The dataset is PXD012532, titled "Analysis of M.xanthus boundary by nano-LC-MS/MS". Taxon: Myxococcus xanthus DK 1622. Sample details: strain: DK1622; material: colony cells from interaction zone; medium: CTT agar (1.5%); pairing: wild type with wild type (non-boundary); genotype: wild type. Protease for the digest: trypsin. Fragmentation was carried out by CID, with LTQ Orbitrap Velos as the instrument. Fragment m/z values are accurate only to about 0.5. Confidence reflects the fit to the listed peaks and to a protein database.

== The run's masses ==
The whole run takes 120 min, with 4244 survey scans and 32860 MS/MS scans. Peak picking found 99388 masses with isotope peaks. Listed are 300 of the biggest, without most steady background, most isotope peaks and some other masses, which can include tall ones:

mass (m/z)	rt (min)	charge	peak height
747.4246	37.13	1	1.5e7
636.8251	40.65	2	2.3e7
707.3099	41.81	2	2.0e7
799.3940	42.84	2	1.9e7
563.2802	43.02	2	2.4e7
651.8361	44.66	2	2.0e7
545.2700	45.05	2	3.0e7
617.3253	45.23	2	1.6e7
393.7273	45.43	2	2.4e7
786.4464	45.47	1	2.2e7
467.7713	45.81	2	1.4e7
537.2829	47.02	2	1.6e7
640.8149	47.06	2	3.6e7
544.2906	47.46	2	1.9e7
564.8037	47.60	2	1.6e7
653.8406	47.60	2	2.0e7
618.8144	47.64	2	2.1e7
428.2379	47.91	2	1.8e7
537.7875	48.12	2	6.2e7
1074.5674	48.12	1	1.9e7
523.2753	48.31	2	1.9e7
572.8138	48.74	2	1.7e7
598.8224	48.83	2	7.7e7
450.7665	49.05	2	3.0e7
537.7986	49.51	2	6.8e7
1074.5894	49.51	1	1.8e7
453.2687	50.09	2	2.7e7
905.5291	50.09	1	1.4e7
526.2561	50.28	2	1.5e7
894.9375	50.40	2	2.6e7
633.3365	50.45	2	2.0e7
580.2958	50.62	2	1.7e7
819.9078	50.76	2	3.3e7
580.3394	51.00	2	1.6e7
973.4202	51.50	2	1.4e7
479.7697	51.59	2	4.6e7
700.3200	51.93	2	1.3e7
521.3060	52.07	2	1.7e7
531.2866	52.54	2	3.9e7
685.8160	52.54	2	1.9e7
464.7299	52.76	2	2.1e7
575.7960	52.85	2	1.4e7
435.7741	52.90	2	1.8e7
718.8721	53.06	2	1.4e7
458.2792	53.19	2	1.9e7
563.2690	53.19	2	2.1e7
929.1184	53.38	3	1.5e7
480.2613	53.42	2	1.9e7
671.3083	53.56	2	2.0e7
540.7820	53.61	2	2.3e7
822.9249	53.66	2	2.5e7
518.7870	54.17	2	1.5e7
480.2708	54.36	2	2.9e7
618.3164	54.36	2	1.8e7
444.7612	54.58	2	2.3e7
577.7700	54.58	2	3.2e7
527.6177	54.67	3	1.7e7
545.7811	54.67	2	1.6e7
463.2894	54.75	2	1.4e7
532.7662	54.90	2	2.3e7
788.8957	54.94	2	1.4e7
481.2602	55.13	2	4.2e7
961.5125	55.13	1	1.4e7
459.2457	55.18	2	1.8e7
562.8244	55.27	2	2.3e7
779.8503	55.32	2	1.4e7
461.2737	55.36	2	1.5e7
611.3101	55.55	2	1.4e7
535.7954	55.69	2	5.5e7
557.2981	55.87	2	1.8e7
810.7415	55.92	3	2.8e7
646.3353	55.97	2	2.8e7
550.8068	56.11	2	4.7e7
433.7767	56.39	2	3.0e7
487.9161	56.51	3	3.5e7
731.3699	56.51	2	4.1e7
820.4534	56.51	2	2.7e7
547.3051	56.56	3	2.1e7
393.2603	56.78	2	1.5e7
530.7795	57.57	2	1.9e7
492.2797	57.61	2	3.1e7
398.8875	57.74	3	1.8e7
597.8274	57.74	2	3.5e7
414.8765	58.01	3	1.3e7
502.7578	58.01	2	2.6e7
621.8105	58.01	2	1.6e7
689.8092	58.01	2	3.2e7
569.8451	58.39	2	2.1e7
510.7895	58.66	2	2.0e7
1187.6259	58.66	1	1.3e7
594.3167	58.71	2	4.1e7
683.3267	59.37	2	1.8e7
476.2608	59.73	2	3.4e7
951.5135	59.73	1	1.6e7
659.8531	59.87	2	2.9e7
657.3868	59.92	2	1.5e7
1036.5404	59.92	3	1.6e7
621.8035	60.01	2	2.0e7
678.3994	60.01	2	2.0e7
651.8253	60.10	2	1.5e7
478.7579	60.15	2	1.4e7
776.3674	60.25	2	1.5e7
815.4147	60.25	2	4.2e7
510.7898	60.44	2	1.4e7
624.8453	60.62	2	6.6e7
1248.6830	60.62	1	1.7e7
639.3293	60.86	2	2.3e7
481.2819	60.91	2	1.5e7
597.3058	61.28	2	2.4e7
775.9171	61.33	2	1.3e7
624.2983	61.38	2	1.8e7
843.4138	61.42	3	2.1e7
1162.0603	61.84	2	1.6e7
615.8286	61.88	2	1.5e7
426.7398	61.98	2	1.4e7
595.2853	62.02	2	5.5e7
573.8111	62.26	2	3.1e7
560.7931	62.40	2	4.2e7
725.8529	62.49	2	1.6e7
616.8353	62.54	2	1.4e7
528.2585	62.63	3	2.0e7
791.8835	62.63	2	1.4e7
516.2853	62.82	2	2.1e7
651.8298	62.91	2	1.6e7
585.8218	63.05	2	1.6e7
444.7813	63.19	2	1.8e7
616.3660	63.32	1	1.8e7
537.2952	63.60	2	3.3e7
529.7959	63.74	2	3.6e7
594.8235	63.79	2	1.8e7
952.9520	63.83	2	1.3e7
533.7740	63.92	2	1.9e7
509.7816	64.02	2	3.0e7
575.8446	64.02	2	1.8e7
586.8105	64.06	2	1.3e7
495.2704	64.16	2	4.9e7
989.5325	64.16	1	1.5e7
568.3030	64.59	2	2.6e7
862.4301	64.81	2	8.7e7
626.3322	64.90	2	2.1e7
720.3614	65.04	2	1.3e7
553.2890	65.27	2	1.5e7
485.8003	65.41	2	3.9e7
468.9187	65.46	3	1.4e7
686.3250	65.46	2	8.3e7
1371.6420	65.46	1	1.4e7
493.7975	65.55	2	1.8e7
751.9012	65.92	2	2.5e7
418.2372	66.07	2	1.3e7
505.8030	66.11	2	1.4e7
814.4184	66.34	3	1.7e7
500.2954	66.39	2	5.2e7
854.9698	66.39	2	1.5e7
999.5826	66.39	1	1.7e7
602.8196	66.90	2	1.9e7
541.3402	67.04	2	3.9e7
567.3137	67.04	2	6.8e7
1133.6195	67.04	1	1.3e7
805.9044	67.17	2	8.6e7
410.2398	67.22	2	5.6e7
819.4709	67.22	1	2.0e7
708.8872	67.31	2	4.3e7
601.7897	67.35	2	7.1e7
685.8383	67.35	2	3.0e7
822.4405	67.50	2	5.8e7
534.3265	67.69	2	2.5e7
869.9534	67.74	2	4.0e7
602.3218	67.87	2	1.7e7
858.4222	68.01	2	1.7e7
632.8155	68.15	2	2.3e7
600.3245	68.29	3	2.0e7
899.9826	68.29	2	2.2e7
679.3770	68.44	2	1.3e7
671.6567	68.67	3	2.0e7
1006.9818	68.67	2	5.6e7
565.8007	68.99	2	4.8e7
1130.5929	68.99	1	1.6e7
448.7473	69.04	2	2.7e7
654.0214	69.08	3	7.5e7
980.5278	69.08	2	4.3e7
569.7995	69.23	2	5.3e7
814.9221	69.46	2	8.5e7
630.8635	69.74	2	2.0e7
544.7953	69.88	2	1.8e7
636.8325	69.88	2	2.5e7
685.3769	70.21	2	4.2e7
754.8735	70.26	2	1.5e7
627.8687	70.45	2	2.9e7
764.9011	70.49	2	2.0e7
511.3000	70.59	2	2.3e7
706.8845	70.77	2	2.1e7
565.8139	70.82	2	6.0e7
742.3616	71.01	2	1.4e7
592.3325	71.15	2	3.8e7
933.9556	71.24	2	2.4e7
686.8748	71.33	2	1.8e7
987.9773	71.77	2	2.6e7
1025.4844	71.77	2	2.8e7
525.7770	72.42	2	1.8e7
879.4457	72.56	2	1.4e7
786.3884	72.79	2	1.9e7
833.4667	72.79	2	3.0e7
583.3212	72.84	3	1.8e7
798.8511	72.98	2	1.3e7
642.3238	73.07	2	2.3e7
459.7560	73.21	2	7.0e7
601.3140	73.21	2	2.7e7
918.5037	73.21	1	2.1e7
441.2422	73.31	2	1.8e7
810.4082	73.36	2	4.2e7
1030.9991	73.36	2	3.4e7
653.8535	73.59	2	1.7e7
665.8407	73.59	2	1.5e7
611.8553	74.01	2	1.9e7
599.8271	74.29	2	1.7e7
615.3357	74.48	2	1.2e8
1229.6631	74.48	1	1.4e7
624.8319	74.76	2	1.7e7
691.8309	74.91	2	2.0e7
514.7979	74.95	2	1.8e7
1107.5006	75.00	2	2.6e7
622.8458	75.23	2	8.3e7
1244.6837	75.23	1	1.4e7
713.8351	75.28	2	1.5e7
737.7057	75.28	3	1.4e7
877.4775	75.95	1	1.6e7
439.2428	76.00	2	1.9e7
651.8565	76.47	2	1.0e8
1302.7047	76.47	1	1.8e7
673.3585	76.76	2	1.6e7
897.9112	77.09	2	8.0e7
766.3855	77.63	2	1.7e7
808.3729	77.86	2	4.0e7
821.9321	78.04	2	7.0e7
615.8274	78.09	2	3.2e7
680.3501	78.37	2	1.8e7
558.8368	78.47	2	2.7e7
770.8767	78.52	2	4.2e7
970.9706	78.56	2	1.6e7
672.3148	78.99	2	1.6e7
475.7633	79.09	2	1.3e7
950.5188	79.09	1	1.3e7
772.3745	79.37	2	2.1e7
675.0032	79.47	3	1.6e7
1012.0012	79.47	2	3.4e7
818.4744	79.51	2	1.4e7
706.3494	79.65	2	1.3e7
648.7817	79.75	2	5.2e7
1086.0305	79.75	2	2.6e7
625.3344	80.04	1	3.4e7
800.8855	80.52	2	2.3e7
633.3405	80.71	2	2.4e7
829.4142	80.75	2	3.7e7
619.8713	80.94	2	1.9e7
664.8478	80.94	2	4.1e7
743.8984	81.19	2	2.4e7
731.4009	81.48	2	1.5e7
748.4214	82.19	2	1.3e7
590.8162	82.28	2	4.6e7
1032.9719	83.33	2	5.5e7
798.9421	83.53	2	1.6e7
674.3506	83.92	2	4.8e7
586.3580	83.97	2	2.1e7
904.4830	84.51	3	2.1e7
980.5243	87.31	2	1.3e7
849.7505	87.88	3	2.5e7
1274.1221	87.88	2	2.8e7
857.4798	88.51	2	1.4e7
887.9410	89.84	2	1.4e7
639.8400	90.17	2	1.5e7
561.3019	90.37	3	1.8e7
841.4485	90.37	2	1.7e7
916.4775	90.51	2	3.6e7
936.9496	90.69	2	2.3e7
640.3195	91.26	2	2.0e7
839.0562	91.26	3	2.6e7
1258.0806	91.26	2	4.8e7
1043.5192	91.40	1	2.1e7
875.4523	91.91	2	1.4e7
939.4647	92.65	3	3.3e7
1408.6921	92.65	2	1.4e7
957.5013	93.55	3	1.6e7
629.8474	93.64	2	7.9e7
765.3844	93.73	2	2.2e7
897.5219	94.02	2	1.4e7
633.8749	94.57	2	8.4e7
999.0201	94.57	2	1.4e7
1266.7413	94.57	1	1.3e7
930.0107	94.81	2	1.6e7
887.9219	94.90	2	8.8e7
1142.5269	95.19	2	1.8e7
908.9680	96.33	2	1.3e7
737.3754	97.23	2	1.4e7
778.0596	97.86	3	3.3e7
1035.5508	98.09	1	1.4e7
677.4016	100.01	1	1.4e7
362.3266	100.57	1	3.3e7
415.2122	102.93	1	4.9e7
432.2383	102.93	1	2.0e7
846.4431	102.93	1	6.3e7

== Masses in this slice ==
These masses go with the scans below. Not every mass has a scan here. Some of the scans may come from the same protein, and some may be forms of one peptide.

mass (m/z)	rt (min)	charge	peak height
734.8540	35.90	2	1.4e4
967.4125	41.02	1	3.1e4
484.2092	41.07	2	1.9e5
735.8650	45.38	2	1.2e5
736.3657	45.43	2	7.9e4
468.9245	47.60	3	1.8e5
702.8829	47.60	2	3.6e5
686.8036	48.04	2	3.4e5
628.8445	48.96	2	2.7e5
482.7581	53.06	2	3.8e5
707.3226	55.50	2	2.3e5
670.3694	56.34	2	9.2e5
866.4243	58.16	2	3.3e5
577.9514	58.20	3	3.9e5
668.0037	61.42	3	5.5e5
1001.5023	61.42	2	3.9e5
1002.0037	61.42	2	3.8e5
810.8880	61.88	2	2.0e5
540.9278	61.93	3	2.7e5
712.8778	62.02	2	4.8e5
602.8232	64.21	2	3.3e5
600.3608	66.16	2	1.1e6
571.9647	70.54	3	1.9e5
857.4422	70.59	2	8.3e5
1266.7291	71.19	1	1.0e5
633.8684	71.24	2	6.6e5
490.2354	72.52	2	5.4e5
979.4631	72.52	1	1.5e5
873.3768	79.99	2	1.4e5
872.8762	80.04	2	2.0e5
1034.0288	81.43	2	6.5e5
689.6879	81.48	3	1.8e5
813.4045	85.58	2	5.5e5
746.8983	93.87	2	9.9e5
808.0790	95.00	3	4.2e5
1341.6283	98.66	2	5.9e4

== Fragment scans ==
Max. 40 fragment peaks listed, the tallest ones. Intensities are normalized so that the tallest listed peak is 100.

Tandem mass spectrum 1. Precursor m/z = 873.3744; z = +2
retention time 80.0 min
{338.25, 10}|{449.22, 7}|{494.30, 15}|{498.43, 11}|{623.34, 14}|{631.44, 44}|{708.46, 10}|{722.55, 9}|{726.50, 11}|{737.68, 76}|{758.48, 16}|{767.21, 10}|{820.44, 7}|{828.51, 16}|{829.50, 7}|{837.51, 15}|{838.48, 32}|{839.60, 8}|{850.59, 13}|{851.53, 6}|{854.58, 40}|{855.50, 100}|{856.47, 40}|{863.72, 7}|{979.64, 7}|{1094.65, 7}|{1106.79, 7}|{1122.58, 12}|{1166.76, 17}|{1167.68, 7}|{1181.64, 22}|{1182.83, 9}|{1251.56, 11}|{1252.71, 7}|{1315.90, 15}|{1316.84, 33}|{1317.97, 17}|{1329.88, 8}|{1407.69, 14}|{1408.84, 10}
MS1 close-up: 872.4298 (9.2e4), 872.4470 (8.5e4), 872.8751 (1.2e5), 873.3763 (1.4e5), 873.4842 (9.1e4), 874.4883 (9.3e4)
Sequence: DFDWSDEQVEGVYR as its M+1 isotope
Certainty: very likely
Source protein: Leucine--tRNA ligase (leuS, Q1D366)
Ion assignments:
  338.25 y2
  494.30 y4
  623.34 y5 or a5
  722.55 y6
  850.59 y7
  851.53 y7 M+1
  979.64 y8
  1094.65 y9
  1122.58 b9
  1181.64 y10
  1182.83 y10 M+1
  1251.56 b10
  1252.71 b10 M+1
  1407.69 b12
  1408.84 b12 M+1

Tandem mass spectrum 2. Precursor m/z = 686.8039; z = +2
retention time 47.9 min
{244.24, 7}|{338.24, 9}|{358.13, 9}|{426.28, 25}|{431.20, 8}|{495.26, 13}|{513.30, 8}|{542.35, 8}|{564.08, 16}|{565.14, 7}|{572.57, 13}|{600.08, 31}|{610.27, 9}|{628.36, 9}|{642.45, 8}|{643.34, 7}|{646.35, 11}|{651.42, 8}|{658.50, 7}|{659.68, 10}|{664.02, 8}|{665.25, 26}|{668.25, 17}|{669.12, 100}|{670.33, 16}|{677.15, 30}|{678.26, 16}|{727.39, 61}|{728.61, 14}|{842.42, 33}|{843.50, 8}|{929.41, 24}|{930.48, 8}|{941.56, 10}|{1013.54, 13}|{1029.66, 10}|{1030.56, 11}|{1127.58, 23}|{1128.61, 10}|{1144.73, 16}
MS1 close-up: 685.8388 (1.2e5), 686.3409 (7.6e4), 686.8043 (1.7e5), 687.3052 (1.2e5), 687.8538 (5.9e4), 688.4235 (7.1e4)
Sequence: EVNTSDPEYYR
Certainty: near certain
Source protein: Leucine--tRNA ligase (leuS, Q1D366)
Ion assignments:
  338.24 y2
  426.28 b4-H2O
  513.30 b5-H2O
  628.36 b6-H2O
  646.35 b6
  727.39 y5
  842.42 y6
  843.50 y6 M+1
  929.41 y7
  930.48 y7 M+1
  1013.54 y8-NH3
  1030.56 y8
  1127.58 y9-NH3
  1128.61 y9-NH3 M+1

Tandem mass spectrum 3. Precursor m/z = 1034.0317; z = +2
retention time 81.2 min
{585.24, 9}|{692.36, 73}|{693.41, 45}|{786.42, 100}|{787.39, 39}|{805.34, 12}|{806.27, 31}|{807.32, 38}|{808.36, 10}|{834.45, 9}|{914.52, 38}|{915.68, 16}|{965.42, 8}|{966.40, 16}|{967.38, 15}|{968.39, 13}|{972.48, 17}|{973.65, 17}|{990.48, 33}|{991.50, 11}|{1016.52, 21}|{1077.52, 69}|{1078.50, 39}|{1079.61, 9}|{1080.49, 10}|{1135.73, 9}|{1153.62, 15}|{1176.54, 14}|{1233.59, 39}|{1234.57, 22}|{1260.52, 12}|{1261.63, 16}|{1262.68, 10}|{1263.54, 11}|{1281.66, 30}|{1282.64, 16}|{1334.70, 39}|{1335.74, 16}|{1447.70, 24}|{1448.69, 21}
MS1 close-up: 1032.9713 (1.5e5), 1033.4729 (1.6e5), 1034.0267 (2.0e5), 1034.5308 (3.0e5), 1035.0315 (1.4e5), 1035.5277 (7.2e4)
Sequence: STAFNVLTGVYQPTQGEVR
Certainty: very likely
Source protein: Branched chain amino acid ABC transporter, ATP-binding protein (livG, Q1CXU4)
Ion assignments:
  786.42 y7
  787.39 y7 M+1
  834.45 b8
  914.52 y8
  915.68 y8 M+1
  972.48 b10-H2O
  990.48 b10 or y18^2+
  1077.52 y9
  1078.50 y9 M+1
  1153.62 b11
  1176.54 y10
  1233.59 y11
  1234.57 y11 M+1
  1281.66 b12
  1282.64 b12 M+1
  1334.70 y12
  1335.74 y12 M+1
  1447.70 y13
  1448.69 y13 M+1

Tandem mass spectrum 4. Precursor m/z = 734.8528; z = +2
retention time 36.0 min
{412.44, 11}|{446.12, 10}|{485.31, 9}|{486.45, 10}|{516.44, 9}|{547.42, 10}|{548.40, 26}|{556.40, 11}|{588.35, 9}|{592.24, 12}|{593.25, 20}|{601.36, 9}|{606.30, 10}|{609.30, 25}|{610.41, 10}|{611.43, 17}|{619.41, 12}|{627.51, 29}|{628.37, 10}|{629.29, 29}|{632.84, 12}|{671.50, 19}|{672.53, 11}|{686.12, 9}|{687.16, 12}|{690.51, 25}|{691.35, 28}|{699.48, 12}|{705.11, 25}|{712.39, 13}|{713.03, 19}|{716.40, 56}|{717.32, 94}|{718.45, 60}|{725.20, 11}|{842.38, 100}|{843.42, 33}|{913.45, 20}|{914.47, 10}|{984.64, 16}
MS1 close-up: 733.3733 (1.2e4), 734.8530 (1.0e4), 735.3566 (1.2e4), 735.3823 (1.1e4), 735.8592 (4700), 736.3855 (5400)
Sequence: SPATQAAPPSDAEAR
Certainty: very likely
Source protein: Uncharacterized protein (MXAN_6761, Q1CXJ5)
Ion assignments:
  485.31 b5
  556.40 b6
  609.30 b7-H2O
  627.51 b7
  628.37 b7 M+1
  842.38 y8
  843.42 y8 M+1
  913.45 y9
  914.47 y9 M+1
  984.64 y10

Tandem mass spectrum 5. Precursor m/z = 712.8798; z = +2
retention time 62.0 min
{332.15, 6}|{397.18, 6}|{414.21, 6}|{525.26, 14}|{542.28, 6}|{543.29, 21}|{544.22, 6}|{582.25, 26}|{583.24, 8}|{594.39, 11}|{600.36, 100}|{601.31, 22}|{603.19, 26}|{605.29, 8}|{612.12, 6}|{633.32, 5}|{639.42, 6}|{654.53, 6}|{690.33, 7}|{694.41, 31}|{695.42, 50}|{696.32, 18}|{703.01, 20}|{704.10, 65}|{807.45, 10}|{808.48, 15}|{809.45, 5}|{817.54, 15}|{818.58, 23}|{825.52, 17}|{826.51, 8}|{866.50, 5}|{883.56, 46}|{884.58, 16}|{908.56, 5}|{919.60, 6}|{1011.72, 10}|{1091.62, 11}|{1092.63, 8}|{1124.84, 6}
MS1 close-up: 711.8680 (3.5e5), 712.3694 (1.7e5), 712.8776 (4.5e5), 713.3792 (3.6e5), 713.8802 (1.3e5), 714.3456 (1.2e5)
Sequence: QGDLQGLIGPNGAGK
Certainty: near certain
Source protein: Branched chain amino acid ABC transporter, ATP-binding protein (livG, Q1CXU4)
Ion assignments:
  332.15 y4
  397.18 b4-NH3
  414.21 b4
  525.26 b5-NH3
  542.28 b5
  543.29 y6
  544.22 y6 M+1
  582.25 b6-NH3
  583.24 b6-NH3 M+1
  600.36 y7
  601.31 y7 M+1
  694.41 b7-H2O
  695.42 b7-NH3
  696.32 b7-NH3 M+1
  704.10 precursor-H2O^2+
  807.45 b8-H2O
  808.48 b8-NH3
  825.52 b8
  866.50 y10-NH3
  883.56 y10
  884.58 y10 M+1
  1011.72 y11

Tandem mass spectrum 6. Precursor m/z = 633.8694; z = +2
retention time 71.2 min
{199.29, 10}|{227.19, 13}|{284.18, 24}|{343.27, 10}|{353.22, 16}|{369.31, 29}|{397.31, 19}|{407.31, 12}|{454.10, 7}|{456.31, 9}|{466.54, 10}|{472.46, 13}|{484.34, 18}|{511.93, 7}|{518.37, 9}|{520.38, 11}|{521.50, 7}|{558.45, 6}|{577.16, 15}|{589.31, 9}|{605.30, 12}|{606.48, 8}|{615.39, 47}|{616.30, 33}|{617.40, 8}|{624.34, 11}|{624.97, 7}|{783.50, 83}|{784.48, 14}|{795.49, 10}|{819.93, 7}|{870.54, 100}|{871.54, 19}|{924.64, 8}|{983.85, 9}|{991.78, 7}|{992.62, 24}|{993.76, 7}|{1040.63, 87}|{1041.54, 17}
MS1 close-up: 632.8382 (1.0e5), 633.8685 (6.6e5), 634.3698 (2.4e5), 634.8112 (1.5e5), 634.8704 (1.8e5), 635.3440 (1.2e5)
Sequence: LLGLSPVDEPVK
Certainty: near certain
Source protein: Leucine--tRNA ligase (leuS, Q1D366)
Ion assignments:
  199.29 a2
  227.19 b2
  284.18 b3
  343.27 y3
  369.31 a4
  397.31 b4
  456.31 a5
  472.46 y4
  484.34 b5
  511.93 y10-H2O^2+
  624.97 precursor-H2O^2+
  783.50 y7
  784.48 y7 M+1
  795.49 b8
  870.54 y8
  871.54 y8 M+1
  924.64 b9
  1040.63 y10
  1041.54 y10 M+1

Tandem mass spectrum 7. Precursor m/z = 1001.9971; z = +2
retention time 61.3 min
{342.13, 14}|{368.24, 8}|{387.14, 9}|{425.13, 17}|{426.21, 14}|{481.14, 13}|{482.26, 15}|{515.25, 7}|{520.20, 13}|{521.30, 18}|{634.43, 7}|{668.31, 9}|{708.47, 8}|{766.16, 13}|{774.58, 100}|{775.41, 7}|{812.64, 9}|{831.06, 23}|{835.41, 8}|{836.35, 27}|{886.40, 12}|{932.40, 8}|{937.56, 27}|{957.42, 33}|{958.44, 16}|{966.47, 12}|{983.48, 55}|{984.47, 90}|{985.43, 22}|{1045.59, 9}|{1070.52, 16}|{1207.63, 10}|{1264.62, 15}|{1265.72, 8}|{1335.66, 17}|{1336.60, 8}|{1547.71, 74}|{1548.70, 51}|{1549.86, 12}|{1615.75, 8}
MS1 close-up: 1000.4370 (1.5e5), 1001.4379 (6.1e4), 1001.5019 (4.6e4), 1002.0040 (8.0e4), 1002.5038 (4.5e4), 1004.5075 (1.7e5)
Sequence: LEVIPDAGHLANQEQPDR as its M+1 isotope
Certainty: very likely
Source protein: Hydrolase, alpha/beta fold family (MXAN_3278, Q1D796)
Ion assignments:
  342.13 b3
  387.14 y3
  515.25 y4
  668.31 y12^2+
  774.58 y14^2+
  831.06 y15^2+
  886.40 y7
  932.40 b9
  957.42 y8
  958.44 y8 M+1
  1045.59 b10
  1070.52 y9
  1207.63 y10
  1264.62 y11
  1265.72 y11 M+1
  1335.66 y12
  1336.60 y12 M+1
  1547.71 y14
  1548.70 y14 M+1
  1615.75 b15

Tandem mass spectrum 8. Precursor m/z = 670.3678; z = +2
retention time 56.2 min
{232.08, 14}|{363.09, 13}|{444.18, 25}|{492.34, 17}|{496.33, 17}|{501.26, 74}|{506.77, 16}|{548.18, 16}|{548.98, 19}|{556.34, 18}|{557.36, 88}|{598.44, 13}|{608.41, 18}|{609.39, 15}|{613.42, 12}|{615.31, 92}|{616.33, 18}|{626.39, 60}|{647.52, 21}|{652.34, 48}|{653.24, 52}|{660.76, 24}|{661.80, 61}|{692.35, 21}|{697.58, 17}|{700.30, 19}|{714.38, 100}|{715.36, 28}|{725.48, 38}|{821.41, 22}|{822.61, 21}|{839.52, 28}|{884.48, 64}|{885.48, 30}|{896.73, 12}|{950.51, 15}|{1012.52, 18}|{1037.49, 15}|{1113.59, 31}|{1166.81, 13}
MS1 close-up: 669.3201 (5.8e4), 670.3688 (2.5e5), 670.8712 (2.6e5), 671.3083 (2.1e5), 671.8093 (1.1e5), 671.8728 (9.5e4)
Sequence: LITQGIVNGPDGR
Certainty: near certain
Source protein: Leucine--tRNA ligase (leuS, Q1D366)
Ion assignments:
  232.08 y2
  444.18 y4
  496.33 b5-NH3
  501.26 y5
  506.77 y10^2+
  557.36 y11^2+
  598.44 a6
  608.41 b6-H2O
  615.31 y6
  616.33 y6 M+1
  626.39 b6
  661.80 precursor-H2O^2+
  714.38 y7
  715.36 y7 M+1
  725.48 b7
  821.41 b8-H2O
  839.52 b8
  884.48 y9
  885.48 y9 M+1
  1012.52 y10
  1113.59 y11

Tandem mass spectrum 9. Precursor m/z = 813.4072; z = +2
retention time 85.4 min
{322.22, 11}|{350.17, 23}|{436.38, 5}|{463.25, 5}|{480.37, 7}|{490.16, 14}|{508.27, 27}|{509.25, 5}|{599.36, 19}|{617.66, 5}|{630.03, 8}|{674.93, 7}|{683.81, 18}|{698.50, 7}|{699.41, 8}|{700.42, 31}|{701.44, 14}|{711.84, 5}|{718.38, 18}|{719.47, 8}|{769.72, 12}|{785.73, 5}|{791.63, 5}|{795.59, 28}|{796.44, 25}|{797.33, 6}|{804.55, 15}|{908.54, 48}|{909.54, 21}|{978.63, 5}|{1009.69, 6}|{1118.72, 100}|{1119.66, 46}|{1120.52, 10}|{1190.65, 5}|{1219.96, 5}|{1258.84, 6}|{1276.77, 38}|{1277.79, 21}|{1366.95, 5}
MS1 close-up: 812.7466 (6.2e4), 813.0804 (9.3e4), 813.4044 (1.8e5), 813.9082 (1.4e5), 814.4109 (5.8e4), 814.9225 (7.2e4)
Sequence: YWGTPIPIVYC(cam)EK
Certainty: near certain
Source protein: Leucine--tRNA ligase (leuS, Q1D366)
Ion assignments:
  322.22 a2
  350.17 b2
  436.38 y3
  480.37 a4
  490.16 b4-H2O
  508.27 b4
  509.25 b4 M+1
  599.36 y4
  630.03 y11-H2O^2+
  698.50 y5
  700.42 b6-H2O
  701.44 b6-H2O M+1
  718.38 b6
  719.47 b6 M+1
  804.55 precursor-H2O^2+
  908.54 y7
  909.54 y7 M+1
  1009.69 b9-H2O
  1118.72 y9
  1119.66 y9 M+1
  1190.65 b10
  1258.84 y11-H2O
  1276.77 y11
  1277.79 y11 M+1

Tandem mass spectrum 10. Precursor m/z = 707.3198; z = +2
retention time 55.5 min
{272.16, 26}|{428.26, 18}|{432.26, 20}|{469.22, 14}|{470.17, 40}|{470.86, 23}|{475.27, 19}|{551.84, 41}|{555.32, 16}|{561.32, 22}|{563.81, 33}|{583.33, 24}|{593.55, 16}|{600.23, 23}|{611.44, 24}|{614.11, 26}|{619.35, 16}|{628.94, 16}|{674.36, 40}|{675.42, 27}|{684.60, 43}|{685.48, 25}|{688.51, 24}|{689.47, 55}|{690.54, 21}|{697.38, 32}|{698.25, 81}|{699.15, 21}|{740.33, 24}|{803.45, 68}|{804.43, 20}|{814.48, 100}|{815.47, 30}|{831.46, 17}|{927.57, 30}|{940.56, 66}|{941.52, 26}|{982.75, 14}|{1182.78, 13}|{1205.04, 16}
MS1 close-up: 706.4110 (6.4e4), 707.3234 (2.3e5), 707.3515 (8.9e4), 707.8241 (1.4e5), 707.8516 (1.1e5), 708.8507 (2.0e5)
Sequence: SAEWHELEAEGR
Certainty: near certain
Source protein: Peptide deformylase (def, Q1CVW8)
Ion assignments:
  432.26 y4
  470.86 y8^2+
  561.32 y5
  563.81 y9^2+
  583.33 a5
  611.44 b5 or b11-H2O^2+
  619.35 y10-H2O^2+
  674.36 y6
  698.25 precursor-H2O^2+
  740.33 b6
  803.45 y7
  804.43 y7 M+1
  940.56 y8
  941.52 y8 M+1

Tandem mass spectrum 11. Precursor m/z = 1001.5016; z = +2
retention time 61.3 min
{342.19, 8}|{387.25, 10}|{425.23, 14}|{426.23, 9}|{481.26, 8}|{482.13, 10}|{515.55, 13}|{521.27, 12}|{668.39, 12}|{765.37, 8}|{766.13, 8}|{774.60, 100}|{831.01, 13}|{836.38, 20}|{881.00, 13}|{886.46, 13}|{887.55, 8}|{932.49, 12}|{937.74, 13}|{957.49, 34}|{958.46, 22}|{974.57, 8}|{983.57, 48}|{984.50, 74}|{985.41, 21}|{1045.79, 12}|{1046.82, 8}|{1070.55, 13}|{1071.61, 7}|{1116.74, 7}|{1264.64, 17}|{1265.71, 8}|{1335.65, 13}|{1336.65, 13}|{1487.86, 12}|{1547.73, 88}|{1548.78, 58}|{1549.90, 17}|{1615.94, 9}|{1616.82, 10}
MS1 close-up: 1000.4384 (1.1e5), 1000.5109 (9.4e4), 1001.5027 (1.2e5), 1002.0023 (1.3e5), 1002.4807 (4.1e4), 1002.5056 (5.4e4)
Sequence: LEVIPDAGHLANQEQPDR
Certainty: near certain
Source protein: Hydrolase, alpha/beta fold family (MXAN_3278, Q1D796)
Ion assignments:
  342.19 b3
  387.25 y3
  668.39 y12^2+
  765.37 y14-H2O^2+
  774.60 y14^2+
  831.01 y15^2+
  886.46 y7
  887.55 y7 M+1
  932.49 b9
  957.49 y8
  958.46 y8 M+1
  1070.55 y9
  1071.61 y9 M+1
  1116.74 b11
  1264.64 y11
  1265.71 y11 M+1
  1335.65 y12
  1336.65 y12 M+1
  1487.86 b14
  1547.73 y14
  1548.78 y14 M+1
  1615.94 b15
  1616.82 b15 M+1

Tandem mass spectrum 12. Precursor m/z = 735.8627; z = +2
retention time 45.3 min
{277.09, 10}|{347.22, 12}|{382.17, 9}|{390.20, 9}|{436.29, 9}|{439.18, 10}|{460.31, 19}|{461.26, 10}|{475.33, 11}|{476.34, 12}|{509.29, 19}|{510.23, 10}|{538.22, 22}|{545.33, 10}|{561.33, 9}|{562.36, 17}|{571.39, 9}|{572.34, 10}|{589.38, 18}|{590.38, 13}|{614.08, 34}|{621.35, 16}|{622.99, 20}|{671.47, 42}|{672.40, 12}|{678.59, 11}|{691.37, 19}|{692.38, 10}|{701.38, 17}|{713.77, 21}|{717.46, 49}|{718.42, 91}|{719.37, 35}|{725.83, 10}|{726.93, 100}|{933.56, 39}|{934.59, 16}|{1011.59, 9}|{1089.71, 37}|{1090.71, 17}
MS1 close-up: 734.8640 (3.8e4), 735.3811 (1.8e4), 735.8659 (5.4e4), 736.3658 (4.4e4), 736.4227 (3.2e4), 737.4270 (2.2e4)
Sequence: DEHGVYVTAGPTPK
Certainty: near certain
Source protein: Uncharacterized protein (MXAN_6761, Q1CXJ5)
Ion assignments:
  382.17 b3
  439.18 b4
  538.22 b5
  545.33 y11^2+
  614.08 y12^2+
  671.47 y7
  672.40 y7 M+1
  678.59 y13^2+
  701.38 b6
  726.93 precursor-H2O^2+
  933.56 y9
  934.59 y9 M+1
  1011.59 b10-H2O
  1089.71 y11
  1090.71 y11 M+1

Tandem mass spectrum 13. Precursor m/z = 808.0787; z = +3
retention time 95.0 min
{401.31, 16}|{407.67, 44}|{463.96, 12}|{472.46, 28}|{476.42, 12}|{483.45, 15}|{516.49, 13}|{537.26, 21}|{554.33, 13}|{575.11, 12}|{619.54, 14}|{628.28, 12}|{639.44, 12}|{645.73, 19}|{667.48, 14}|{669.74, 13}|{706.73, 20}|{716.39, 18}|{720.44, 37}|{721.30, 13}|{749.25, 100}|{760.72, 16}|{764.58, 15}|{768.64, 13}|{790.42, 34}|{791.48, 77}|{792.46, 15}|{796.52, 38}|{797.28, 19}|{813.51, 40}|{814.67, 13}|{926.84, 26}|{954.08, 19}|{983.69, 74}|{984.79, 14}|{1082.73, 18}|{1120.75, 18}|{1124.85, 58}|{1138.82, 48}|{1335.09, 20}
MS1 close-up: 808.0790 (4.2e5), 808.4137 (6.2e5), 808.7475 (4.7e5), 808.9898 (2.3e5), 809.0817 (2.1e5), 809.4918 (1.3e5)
Sequence: GFDVLHPMGWDALGLPAENAAIK
Certainty: very likely
Source protein: Leucine--tRNA ligase (leuS, Q1D366)
Ion assignments:
  401.31 b4-H2O
  407.67 y8^2+
  463.96 y9^2+
  516.49 y5
  619.54 b11-H2O^2+
  628.28 b11^2+ or y6-NH3
  716.39 y7
  720.44 b13^2+
  749.25 b14^2+
  796.52 b15-H2O^2+ or y8-NH3
  813.51 y8
  814.67 y8 M+1
  926.84 y9
  954.08 b18^2+
  983.69 y10
  984.79 y10 M+1
  1138.82 b22^2+

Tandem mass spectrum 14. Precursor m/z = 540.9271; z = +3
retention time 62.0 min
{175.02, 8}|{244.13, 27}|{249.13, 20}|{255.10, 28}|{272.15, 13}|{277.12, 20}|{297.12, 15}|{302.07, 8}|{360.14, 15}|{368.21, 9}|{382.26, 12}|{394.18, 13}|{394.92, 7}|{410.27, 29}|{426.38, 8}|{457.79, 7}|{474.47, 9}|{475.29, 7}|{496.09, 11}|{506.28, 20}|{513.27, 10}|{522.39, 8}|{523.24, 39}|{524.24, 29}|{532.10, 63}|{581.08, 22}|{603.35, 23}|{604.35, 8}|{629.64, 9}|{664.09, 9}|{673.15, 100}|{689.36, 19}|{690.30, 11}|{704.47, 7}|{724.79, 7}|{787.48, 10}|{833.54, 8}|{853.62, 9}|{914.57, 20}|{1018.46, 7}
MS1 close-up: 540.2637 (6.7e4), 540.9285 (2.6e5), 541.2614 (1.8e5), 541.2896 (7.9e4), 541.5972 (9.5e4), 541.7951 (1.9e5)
Sequence: YLSPHYDAAPFDPK
Certainty: near certain
Source protein: Leucine--tRNA ligase (leuS, Q1D366)
Ion assignments:
  244.13 y2
  249.13 a2
  277.12 b2
  302.07 y5^2+
  474.47 b8^2+
  506.28 y4
  581.08 y10^2+
  603.35 y5
  604.35 y5 M+1
  629.64 y11^2+
  673.15 y12^2+
  689.36 b12^2+
  1018.46 b9

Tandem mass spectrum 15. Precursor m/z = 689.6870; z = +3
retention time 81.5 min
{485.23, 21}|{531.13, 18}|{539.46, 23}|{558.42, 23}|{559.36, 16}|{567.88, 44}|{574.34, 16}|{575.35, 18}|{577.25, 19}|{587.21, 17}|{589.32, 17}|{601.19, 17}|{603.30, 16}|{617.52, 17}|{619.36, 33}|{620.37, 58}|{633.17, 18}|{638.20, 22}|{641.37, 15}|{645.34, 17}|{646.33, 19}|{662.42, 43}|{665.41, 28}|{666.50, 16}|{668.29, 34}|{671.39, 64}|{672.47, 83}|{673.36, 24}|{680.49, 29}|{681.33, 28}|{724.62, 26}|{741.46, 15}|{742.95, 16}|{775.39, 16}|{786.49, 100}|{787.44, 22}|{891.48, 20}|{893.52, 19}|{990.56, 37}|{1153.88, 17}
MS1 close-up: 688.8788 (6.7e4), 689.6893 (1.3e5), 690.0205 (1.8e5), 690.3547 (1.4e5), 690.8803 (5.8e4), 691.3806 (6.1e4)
Sequence: STAFNVLTGVYQPTQGEVR
Certainty: very likely
Source protein: Branched chain amino acid ABC transporter, ATP-binding protein (livG, Q1CXU4)
Ion assignments:
  539.46 y9^2+
  577.25 b11^2+
  603.30 b6-NH3
  617.52 y11^2+
  620.37 b6
  641.37 b12^2+
  668.29 y12^2+
  724.62 y13^2+
  786.49 y7
  787.44 y7 M+1
  891.48 b9
  990.56 b10 or y18^2+

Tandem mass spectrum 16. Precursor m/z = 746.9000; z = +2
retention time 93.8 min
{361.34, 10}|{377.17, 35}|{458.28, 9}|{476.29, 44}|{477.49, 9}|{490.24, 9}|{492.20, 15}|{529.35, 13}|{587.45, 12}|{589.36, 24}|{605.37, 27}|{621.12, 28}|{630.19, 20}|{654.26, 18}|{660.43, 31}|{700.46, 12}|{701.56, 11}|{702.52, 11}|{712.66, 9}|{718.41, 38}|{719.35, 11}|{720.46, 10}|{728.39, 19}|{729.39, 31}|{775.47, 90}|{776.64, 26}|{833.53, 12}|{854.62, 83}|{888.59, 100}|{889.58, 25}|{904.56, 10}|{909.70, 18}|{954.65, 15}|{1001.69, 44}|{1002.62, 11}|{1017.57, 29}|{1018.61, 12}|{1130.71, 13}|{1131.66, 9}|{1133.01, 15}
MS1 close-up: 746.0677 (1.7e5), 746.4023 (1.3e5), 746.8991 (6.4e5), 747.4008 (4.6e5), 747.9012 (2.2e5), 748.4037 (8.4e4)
Sequence: FSQELLDALDTLK
Certainty: near certain
Source protein: Leucine--tRNA ligase (leuS, Q1D366)
Ion assignments:
  361.34 y3
  458.28 y4-H2O
  476.29 y4
  492.20 b4
  589.36 y5
  605.37 b5
  630.19 y11^2+
  660.43 y6
  700.46 b6-H2O
  718.41 b6
  719.35 b6 M+1
  775.47 y7
  776.64 y7 M+1
  833.53 b7
  888.59 y8
  889.58 y8 M+1
  904.56 b8
  1001.69 y9
  1002.62 y9 M+1
  1017.57 b9
  1018.61 b9 M+1
  1130.71 y10
  1131.66 y10 M+1

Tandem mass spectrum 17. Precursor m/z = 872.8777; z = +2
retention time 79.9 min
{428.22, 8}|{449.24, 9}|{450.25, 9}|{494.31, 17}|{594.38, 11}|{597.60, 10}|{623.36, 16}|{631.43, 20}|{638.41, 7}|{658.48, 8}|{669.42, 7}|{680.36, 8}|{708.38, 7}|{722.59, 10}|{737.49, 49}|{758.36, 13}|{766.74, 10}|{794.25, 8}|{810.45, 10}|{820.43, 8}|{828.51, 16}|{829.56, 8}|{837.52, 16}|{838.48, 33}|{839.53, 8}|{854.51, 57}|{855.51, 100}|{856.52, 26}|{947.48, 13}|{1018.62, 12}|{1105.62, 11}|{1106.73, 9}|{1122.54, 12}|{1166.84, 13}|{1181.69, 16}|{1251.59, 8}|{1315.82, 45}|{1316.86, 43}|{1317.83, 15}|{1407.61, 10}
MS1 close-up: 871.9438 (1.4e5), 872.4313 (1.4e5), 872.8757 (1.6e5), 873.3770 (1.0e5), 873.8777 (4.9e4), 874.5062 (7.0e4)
Sequence: DFDWSDEQVEGVYR
Certainty: very likely
Source protein: Leucine--tRNA ligase (leuS, Q1D366)
Ion assignments:
  494.31 y4
  623.36 y5
  722.59 y6
  1122.54 b9
  1181.69 y10
  1251.59 b10
  1407.61 b12

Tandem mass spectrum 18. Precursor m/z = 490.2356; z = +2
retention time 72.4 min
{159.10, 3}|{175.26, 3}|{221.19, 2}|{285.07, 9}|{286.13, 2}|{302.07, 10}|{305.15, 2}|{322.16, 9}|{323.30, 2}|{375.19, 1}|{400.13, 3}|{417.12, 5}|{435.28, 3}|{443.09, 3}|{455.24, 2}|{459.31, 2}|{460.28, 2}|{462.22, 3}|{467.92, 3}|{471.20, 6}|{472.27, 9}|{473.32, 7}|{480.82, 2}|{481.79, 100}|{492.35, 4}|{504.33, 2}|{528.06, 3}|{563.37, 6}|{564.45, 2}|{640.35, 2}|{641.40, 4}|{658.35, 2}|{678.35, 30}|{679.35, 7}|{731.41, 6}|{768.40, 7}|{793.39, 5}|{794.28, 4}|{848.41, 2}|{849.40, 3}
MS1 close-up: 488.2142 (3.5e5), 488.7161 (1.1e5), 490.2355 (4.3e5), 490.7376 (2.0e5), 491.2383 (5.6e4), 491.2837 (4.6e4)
Sequence: WDDAGIFR
Certainty: near certain
Source protein: Leucine--tRNA ligase (leuS, Q1D366)
Ion assignments:
  175.26 y1
  285.07 b2-NH3
  302.07 b2
  322.16 y2
  400.13 b3-NH3
  417.12 b3
  435.28 y3
  460.28 a4
  471.20 b4-NH3
  492.35 y4
  563.37 y5
  564.45 y5 M+1
  678.35 y6
  679.35 y6 M+1
  793.39 y7

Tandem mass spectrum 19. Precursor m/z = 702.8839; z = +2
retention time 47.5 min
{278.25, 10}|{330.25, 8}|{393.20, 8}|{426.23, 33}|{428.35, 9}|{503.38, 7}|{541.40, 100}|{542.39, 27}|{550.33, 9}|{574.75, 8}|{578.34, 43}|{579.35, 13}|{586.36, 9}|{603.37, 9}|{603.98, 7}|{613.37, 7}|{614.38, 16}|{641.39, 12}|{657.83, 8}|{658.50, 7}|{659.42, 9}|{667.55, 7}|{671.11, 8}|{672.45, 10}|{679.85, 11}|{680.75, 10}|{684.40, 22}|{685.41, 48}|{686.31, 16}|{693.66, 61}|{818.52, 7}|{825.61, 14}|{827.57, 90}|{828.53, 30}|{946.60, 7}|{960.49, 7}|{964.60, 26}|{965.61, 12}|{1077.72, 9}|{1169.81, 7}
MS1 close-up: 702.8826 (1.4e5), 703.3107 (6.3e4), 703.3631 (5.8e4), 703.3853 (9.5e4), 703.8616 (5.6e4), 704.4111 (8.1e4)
Sequence: AQGALHPEGVGLGAK
Certainty: near certain
Source protein: Branched chain amino acid ABC transporter, ATP-binding protein (livG, Q1CXU4)
Ion assignments:
  428.35 y5-NH3
  550.33 a6
  574.75 y12^2+
  578.34 b6
  579.35 b6 M+1
  603.37 y13^2+
  667.55 y14^2+
  693.66 precursor-H2O^2+
  827.57 y9
  828.53 y9 M+1
  946.60 y10-H2O
  960.49 b10
  964.60 y10
  965.61 y10 M+1
  1077.72 y11
  1169.81 b13-H2O

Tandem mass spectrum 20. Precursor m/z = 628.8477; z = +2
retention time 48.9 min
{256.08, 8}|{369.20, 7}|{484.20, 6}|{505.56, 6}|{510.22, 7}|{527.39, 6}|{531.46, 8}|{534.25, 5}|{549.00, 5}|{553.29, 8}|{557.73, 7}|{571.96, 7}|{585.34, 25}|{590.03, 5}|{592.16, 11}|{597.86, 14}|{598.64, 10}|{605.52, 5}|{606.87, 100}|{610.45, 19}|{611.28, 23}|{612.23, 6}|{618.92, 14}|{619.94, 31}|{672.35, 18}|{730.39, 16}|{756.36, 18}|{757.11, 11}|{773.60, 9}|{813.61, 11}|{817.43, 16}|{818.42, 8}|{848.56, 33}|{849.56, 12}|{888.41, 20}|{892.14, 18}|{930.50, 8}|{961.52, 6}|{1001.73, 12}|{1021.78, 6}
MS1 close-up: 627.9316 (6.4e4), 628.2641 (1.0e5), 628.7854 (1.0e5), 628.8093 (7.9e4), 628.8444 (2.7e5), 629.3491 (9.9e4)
Sequence: AAIIDTSPNQVK
Certainty: near certain
Source protein: Lipoprotein (MXAN_6831, Q1CXC5)
Ion assignments:
  256.08 b3
  369.20 b4
  484.20 b5
  549.00 y10-H2O^2+
  557.73 y10^2+
  585.34 y5 or b6
  619.94 precursor-H2O^2+
  672.35 y6 or b7
  756.36 y7-NH3
  773.60 y7
  888.41 y8

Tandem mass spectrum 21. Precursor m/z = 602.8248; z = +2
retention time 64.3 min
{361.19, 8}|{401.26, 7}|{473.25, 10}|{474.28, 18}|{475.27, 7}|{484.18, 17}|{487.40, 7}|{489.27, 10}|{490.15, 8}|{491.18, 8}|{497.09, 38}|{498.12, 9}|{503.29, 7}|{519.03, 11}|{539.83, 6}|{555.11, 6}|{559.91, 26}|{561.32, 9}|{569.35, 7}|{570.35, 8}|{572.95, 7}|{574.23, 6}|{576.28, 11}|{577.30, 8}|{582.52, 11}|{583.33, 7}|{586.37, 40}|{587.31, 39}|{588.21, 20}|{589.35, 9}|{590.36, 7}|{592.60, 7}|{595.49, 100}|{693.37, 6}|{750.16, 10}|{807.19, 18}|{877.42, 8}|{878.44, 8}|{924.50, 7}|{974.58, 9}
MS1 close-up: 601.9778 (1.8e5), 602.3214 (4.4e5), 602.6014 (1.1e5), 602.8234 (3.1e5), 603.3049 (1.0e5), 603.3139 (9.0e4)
Sequence: no peptide assigned

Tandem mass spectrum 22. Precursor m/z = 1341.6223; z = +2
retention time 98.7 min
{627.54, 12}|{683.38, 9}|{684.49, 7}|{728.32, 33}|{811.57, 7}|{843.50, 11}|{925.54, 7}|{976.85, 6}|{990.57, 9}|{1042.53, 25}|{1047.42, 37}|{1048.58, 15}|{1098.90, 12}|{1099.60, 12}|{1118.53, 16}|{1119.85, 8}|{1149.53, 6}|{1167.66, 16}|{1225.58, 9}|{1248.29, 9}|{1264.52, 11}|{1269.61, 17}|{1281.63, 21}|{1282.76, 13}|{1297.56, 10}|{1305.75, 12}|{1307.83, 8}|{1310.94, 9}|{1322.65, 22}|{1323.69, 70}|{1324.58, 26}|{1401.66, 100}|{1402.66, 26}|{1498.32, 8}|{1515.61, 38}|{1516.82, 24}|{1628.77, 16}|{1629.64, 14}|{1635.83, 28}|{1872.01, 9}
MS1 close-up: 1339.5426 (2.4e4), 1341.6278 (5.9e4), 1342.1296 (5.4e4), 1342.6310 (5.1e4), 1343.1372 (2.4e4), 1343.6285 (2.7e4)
Sequence: ENLELPDGWLNPWAGFDTPEPER
Certainty: near certain
Source protein: Bacillithiol biosynthesis deacetylase BshB1 (MXAN_6194, Q1CZ48)
Ion assignments:
  627.54 y5
  728.32 y6
  811.57 b7
  843.50 y7
  990.57 y8
  1042.53 y18^2+
  1047.42 y9
  1048.58 y9 M+1
  1098.90 y19^2+
  1118.53 y10
  1149.53 b10-H2O
  1167.66 b10
  1264.52 b11-NH3
  1281.63 b11
  1282.76 b11 M+1
  1401.66 y12
  1402.66 y12 M+1
  1515.61 y13
  1628.77 y14
  1629.64 y14 M+1
  1635.83 b14
  1872.01 y16

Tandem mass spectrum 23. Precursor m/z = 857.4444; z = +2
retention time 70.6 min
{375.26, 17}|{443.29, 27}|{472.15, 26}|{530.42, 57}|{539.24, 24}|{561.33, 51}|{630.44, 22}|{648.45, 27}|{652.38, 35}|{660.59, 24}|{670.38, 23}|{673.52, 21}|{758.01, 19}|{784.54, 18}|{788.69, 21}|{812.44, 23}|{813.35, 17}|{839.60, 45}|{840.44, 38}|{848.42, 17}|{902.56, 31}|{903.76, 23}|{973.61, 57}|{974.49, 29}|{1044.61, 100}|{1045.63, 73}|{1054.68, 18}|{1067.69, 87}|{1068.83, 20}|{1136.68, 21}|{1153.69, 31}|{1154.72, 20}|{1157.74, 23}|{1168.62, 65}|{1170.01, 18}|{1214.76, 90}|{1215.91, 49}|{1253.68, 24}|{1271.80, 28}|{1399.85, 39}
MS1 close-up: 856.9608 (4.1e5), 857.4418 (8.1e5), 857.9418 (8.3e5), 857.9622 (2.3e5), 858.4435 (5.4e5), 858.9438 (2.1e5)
Sequence: EAEGIGIAANQVGESLR
Certainty: near certain
Source protein: Peptide deformylase (def, Q1CVW8)
Ion assignments:
  375.26 y3
  539.24 b6-H2O
  561.33 y5
  652.38 b7-H2O
  660.59 y6
  670.38 b7
  788.69 y7
  812.44 b9
  848.42 precursor-H2O^2+
  902.56 y8
  973.61 y9
  974.49 y9 M+1
  1044.61 y10
  1045.63 y10 M+1
  1054.68 b11
  1136.68 b12-NH3
  1153.69 b12
  1154.72 b12 M+1
  1157.74 y11
  1214.76 y12
  1215.91 y12 M+1

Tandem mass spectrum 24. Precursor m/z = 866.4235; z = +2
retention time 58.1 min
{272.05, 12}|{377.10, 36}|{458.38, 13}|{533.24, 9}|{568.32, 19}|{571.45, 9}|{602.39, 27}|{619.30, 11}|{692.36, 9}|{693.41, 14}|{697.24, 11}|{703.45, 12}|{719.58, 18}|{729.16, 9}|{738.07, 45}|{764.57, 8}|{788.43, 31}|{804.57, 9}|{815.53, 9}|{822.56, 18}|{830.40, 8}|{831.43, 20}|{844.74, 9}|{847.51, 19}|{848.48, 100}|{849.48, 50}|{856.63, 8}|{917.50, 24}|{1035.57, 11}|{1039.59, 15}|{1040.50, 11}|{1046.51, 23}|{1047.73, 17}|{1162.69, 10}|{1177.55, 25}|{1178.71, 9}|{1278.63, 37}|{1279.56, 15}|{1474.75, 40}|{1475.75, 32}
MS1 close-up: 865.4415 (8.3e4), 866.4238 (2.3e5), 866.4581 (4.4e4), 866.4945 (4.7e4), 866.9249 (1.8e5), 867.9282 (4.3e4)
Sequence: KEPVTMEEGC(cam)LSVPR
Certainty: near certain
Source protein: Peptide deformylase (def, Q1CVW8)
Ion assignments:
  458.38 y4
  571.45 y5
  738.07 y13^2+
  788.43 y7
  815.53 b7
  917.50 y8
  1046.51 y9
  1177.55 y10
  1178.71 y10 M+1
  1278.63 y11
  1279.56 y11 M+1
  1474.75 y13
  1475.75 y13 M+1

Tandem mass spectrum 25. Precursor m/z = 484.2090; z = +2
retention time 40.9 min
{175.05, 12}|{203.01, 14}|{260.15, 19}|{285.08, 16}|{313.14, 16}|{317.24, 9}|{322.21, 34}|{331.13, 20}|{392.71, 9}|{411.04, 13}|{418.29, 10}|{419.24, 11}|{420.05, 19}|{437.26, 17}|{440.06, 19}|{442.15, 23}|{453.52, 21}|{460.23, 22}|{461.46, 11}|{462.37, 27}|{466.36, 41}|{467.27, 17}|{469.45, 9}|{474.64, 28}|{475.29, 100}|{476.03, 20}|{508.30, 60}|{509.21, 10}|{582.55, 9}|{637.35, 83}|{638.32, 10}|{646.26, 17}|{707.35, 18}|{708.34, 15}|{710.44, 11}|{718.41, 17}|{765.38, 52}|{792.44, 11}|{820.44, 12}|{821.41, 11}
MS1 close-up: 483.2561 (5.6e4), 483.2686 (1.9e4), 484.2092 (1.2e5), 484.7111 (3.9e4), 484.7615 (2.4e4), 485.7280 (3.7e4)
Sequence: SDGAEADFR
Certainty: near certain
Source protein: Leucine--tRNA ligase (leuS, Q1D366)
Ion assignments:
  175.05 a2 or y1
  203.01 b2
  260.15 b3
  313.14 b4-H2O
  322.21 y2
  331.13 b4
  419.24 y3-H2O
  437.26 y3
  442.15 b5-H2O
  460.23 b5
  475.29 precursor-H2O^2+
  508.30 y4
  509.21 y4 M+1
  637.35 y5
  638.32 y5 M+1
  646.26 b7
  708.34 y6
  765.38 y7

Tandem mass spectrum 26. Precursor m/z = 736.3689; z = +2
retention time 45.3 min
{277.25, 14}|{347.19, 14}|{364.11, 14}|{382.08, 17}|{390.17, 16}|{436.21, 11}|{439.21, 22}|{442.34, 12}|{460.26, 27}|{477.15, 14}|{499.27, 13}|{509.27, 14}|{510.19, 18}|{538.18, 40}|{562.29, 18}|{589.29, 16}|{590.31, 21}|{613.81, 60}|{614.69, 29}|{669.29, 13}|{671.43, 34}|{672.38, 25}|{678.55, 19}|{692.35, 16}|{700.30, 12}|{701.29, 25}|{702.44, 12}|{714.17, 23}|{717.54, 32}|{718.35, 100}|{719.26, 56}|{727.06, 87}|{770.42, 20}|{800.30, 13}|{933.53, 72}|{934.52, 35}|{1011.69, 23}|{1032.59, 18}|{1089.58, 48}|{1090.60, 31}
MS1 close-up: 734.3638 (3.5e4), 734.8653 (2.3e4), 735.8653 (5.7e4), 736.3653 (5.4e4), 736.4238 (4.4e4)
Sequence: DEHGVYVTAGPTPK as its M+1 isotope
Certainty: near certain
Source protein: Uncharacterized protein (MXAN_6761, Q1CXJ5)
Ion assignments:
  364.11 b3-H2O
  382.08 b3
  439.21 b4
  442.34 y4
  499.27 y5
  510.19 a5
  538.18 b5
  613.81 y12^2+
  671.43 y7
  678.55 y13^2+
  701.29 b6
  702.44 b6 M+1
  727.06 precursor-H2O^2+
  770.42 y8
  800.30 b7
  933.53 y9
  934.52 y9 M+1
  1032.59 y10
  1089.58 y11
  1090.60 y11 M+1

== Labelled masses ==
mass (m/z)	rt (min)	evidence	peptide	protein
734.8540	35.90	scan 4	SPATQAAPPSDAEAR	Uncharacterized protein (Q1CXJ5)
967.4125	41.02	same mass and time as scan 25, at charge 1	SDGAEADFR	leuS
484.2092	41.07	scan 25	SDGAEADFR	leuS
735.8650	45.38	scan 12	DEHGVYVTAGPTPK	Uncharacterized protein (Q1CXJ5)
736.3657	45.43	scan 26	DEHGVYVTAGPTPK as its M+1 isotope	Uncharacterized protein (Q1CXJ5)
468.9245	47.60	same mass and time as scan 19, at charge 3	AQGALHPEGVGLGAK	livG
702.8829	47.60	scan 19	AQGALHPEGVGLGAK	livG
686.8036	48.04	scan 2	EVNTSDPEYYR	leuS
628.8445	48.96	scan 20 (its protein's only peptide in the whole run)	AAIIDTSPNQVK	Lipoprotein (Q1CXC5) (rests on one peptide)
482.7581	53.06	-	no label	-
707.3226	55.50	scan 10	SAEWHELEAEGR	def
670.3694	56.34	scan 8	LITQGIVNGPDGR	leuS
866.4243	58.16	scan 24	KEPVTMEEGC(cam)LSVPR	def
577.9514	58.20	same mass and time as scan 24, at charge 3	KEPVTMEEGC(cam)LSVPR	def
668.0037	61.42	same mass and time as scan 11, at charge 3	LEVIPDAGHLANQEQPDR	Hydrolase, alpha/beta fold family (Q1D796)
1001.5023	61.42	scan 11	LEVIPDAGHLANQEQPDR	Hydrolase, alpha/beta fold family (Q1D796)
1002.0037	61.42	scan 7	LEVIPDAGHLANQEQPDR as its M+1 isotope	Hydrolase, alpha/beta fold family (Q1D796)
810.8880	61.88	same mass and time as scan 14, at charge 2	YLSPHYDAAPFDPK	leuS
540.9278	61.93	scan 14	YLSPHYDAAPFDPK	leuS
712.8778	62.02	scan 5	QGDLQGLIGPNGAGK	livG
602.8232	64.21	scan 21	no label	-
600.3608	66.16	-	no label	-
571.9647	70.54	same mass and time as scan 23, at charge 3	EAEGIGIAANQVGESLR	def
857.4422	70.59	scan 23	EAEGIGIAANQVGESLR	def
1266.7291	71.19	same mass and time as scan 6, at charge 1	LLGLSPVDEPVK	leuS
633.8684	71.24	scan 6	LLGLSPVDEPVK	leuS
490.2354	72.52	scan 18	WDDAGIFR	leuS
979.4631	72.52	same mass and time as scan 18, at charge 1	WDDAGIFR	leuS
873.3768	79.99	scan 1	DFDWSDEQVEGVYR as its M+1 isotope	leuS
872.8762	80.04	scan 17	DFDWSDEQVEGVYR	leuS
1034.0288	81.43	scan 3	STAFNVLTGVYQPTQGEVR	livG
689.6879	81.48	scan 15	STAFNVLTGVYQPTQGEVR	livG
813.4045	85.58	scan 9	YWGTPIPIVYC(cam)EK	leuS
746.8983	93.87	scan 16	FSQELLDALDTLK	leuS
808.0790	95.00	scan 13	GFDVLHPMGWDALGLPAENAAIK	leuS
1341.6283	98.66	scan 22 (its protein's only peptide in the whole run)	ENLELPDGWLNPWAGFDTPEPER	Bacillithiol biosynthesis deacetylase BshB1 (Q1CZ48) (rests on one peptide)

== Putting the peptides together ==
- Scans 1, 2, 6, 8, 9, 13, 14, 16, 17, 18 and 25: 10 peptides of Leucine--tRNA ligase (leuS, Q1D366). These scans cover residues 18-25, 70-92, 124-134, 198-210, 227-235, 432-444, 518-531, 565-576, 578-590 and 627-640 of its 831 residues.
- Scans 3, 5, 15 and 19: 3 peptides of Branched chain amino acid ABC transporter, ATP-binding protein (livG, Q1CXU4). These scans cover residues 41-74 and 118-132 of its 294 residues.
- Scans 4, 12 and 26: 2 peptides of Uncharacterized protein (MXAN_6761, Q1CXJ5). These scans cover residues 41-55 and 70-83 of its 166 residues.
- Scans 10, 23 and 24: 3 peptides of Peptide deformylase (def, Q1CVW8). These scans cover residues 40-56, 79-93 and 112-123 of its 168 residues.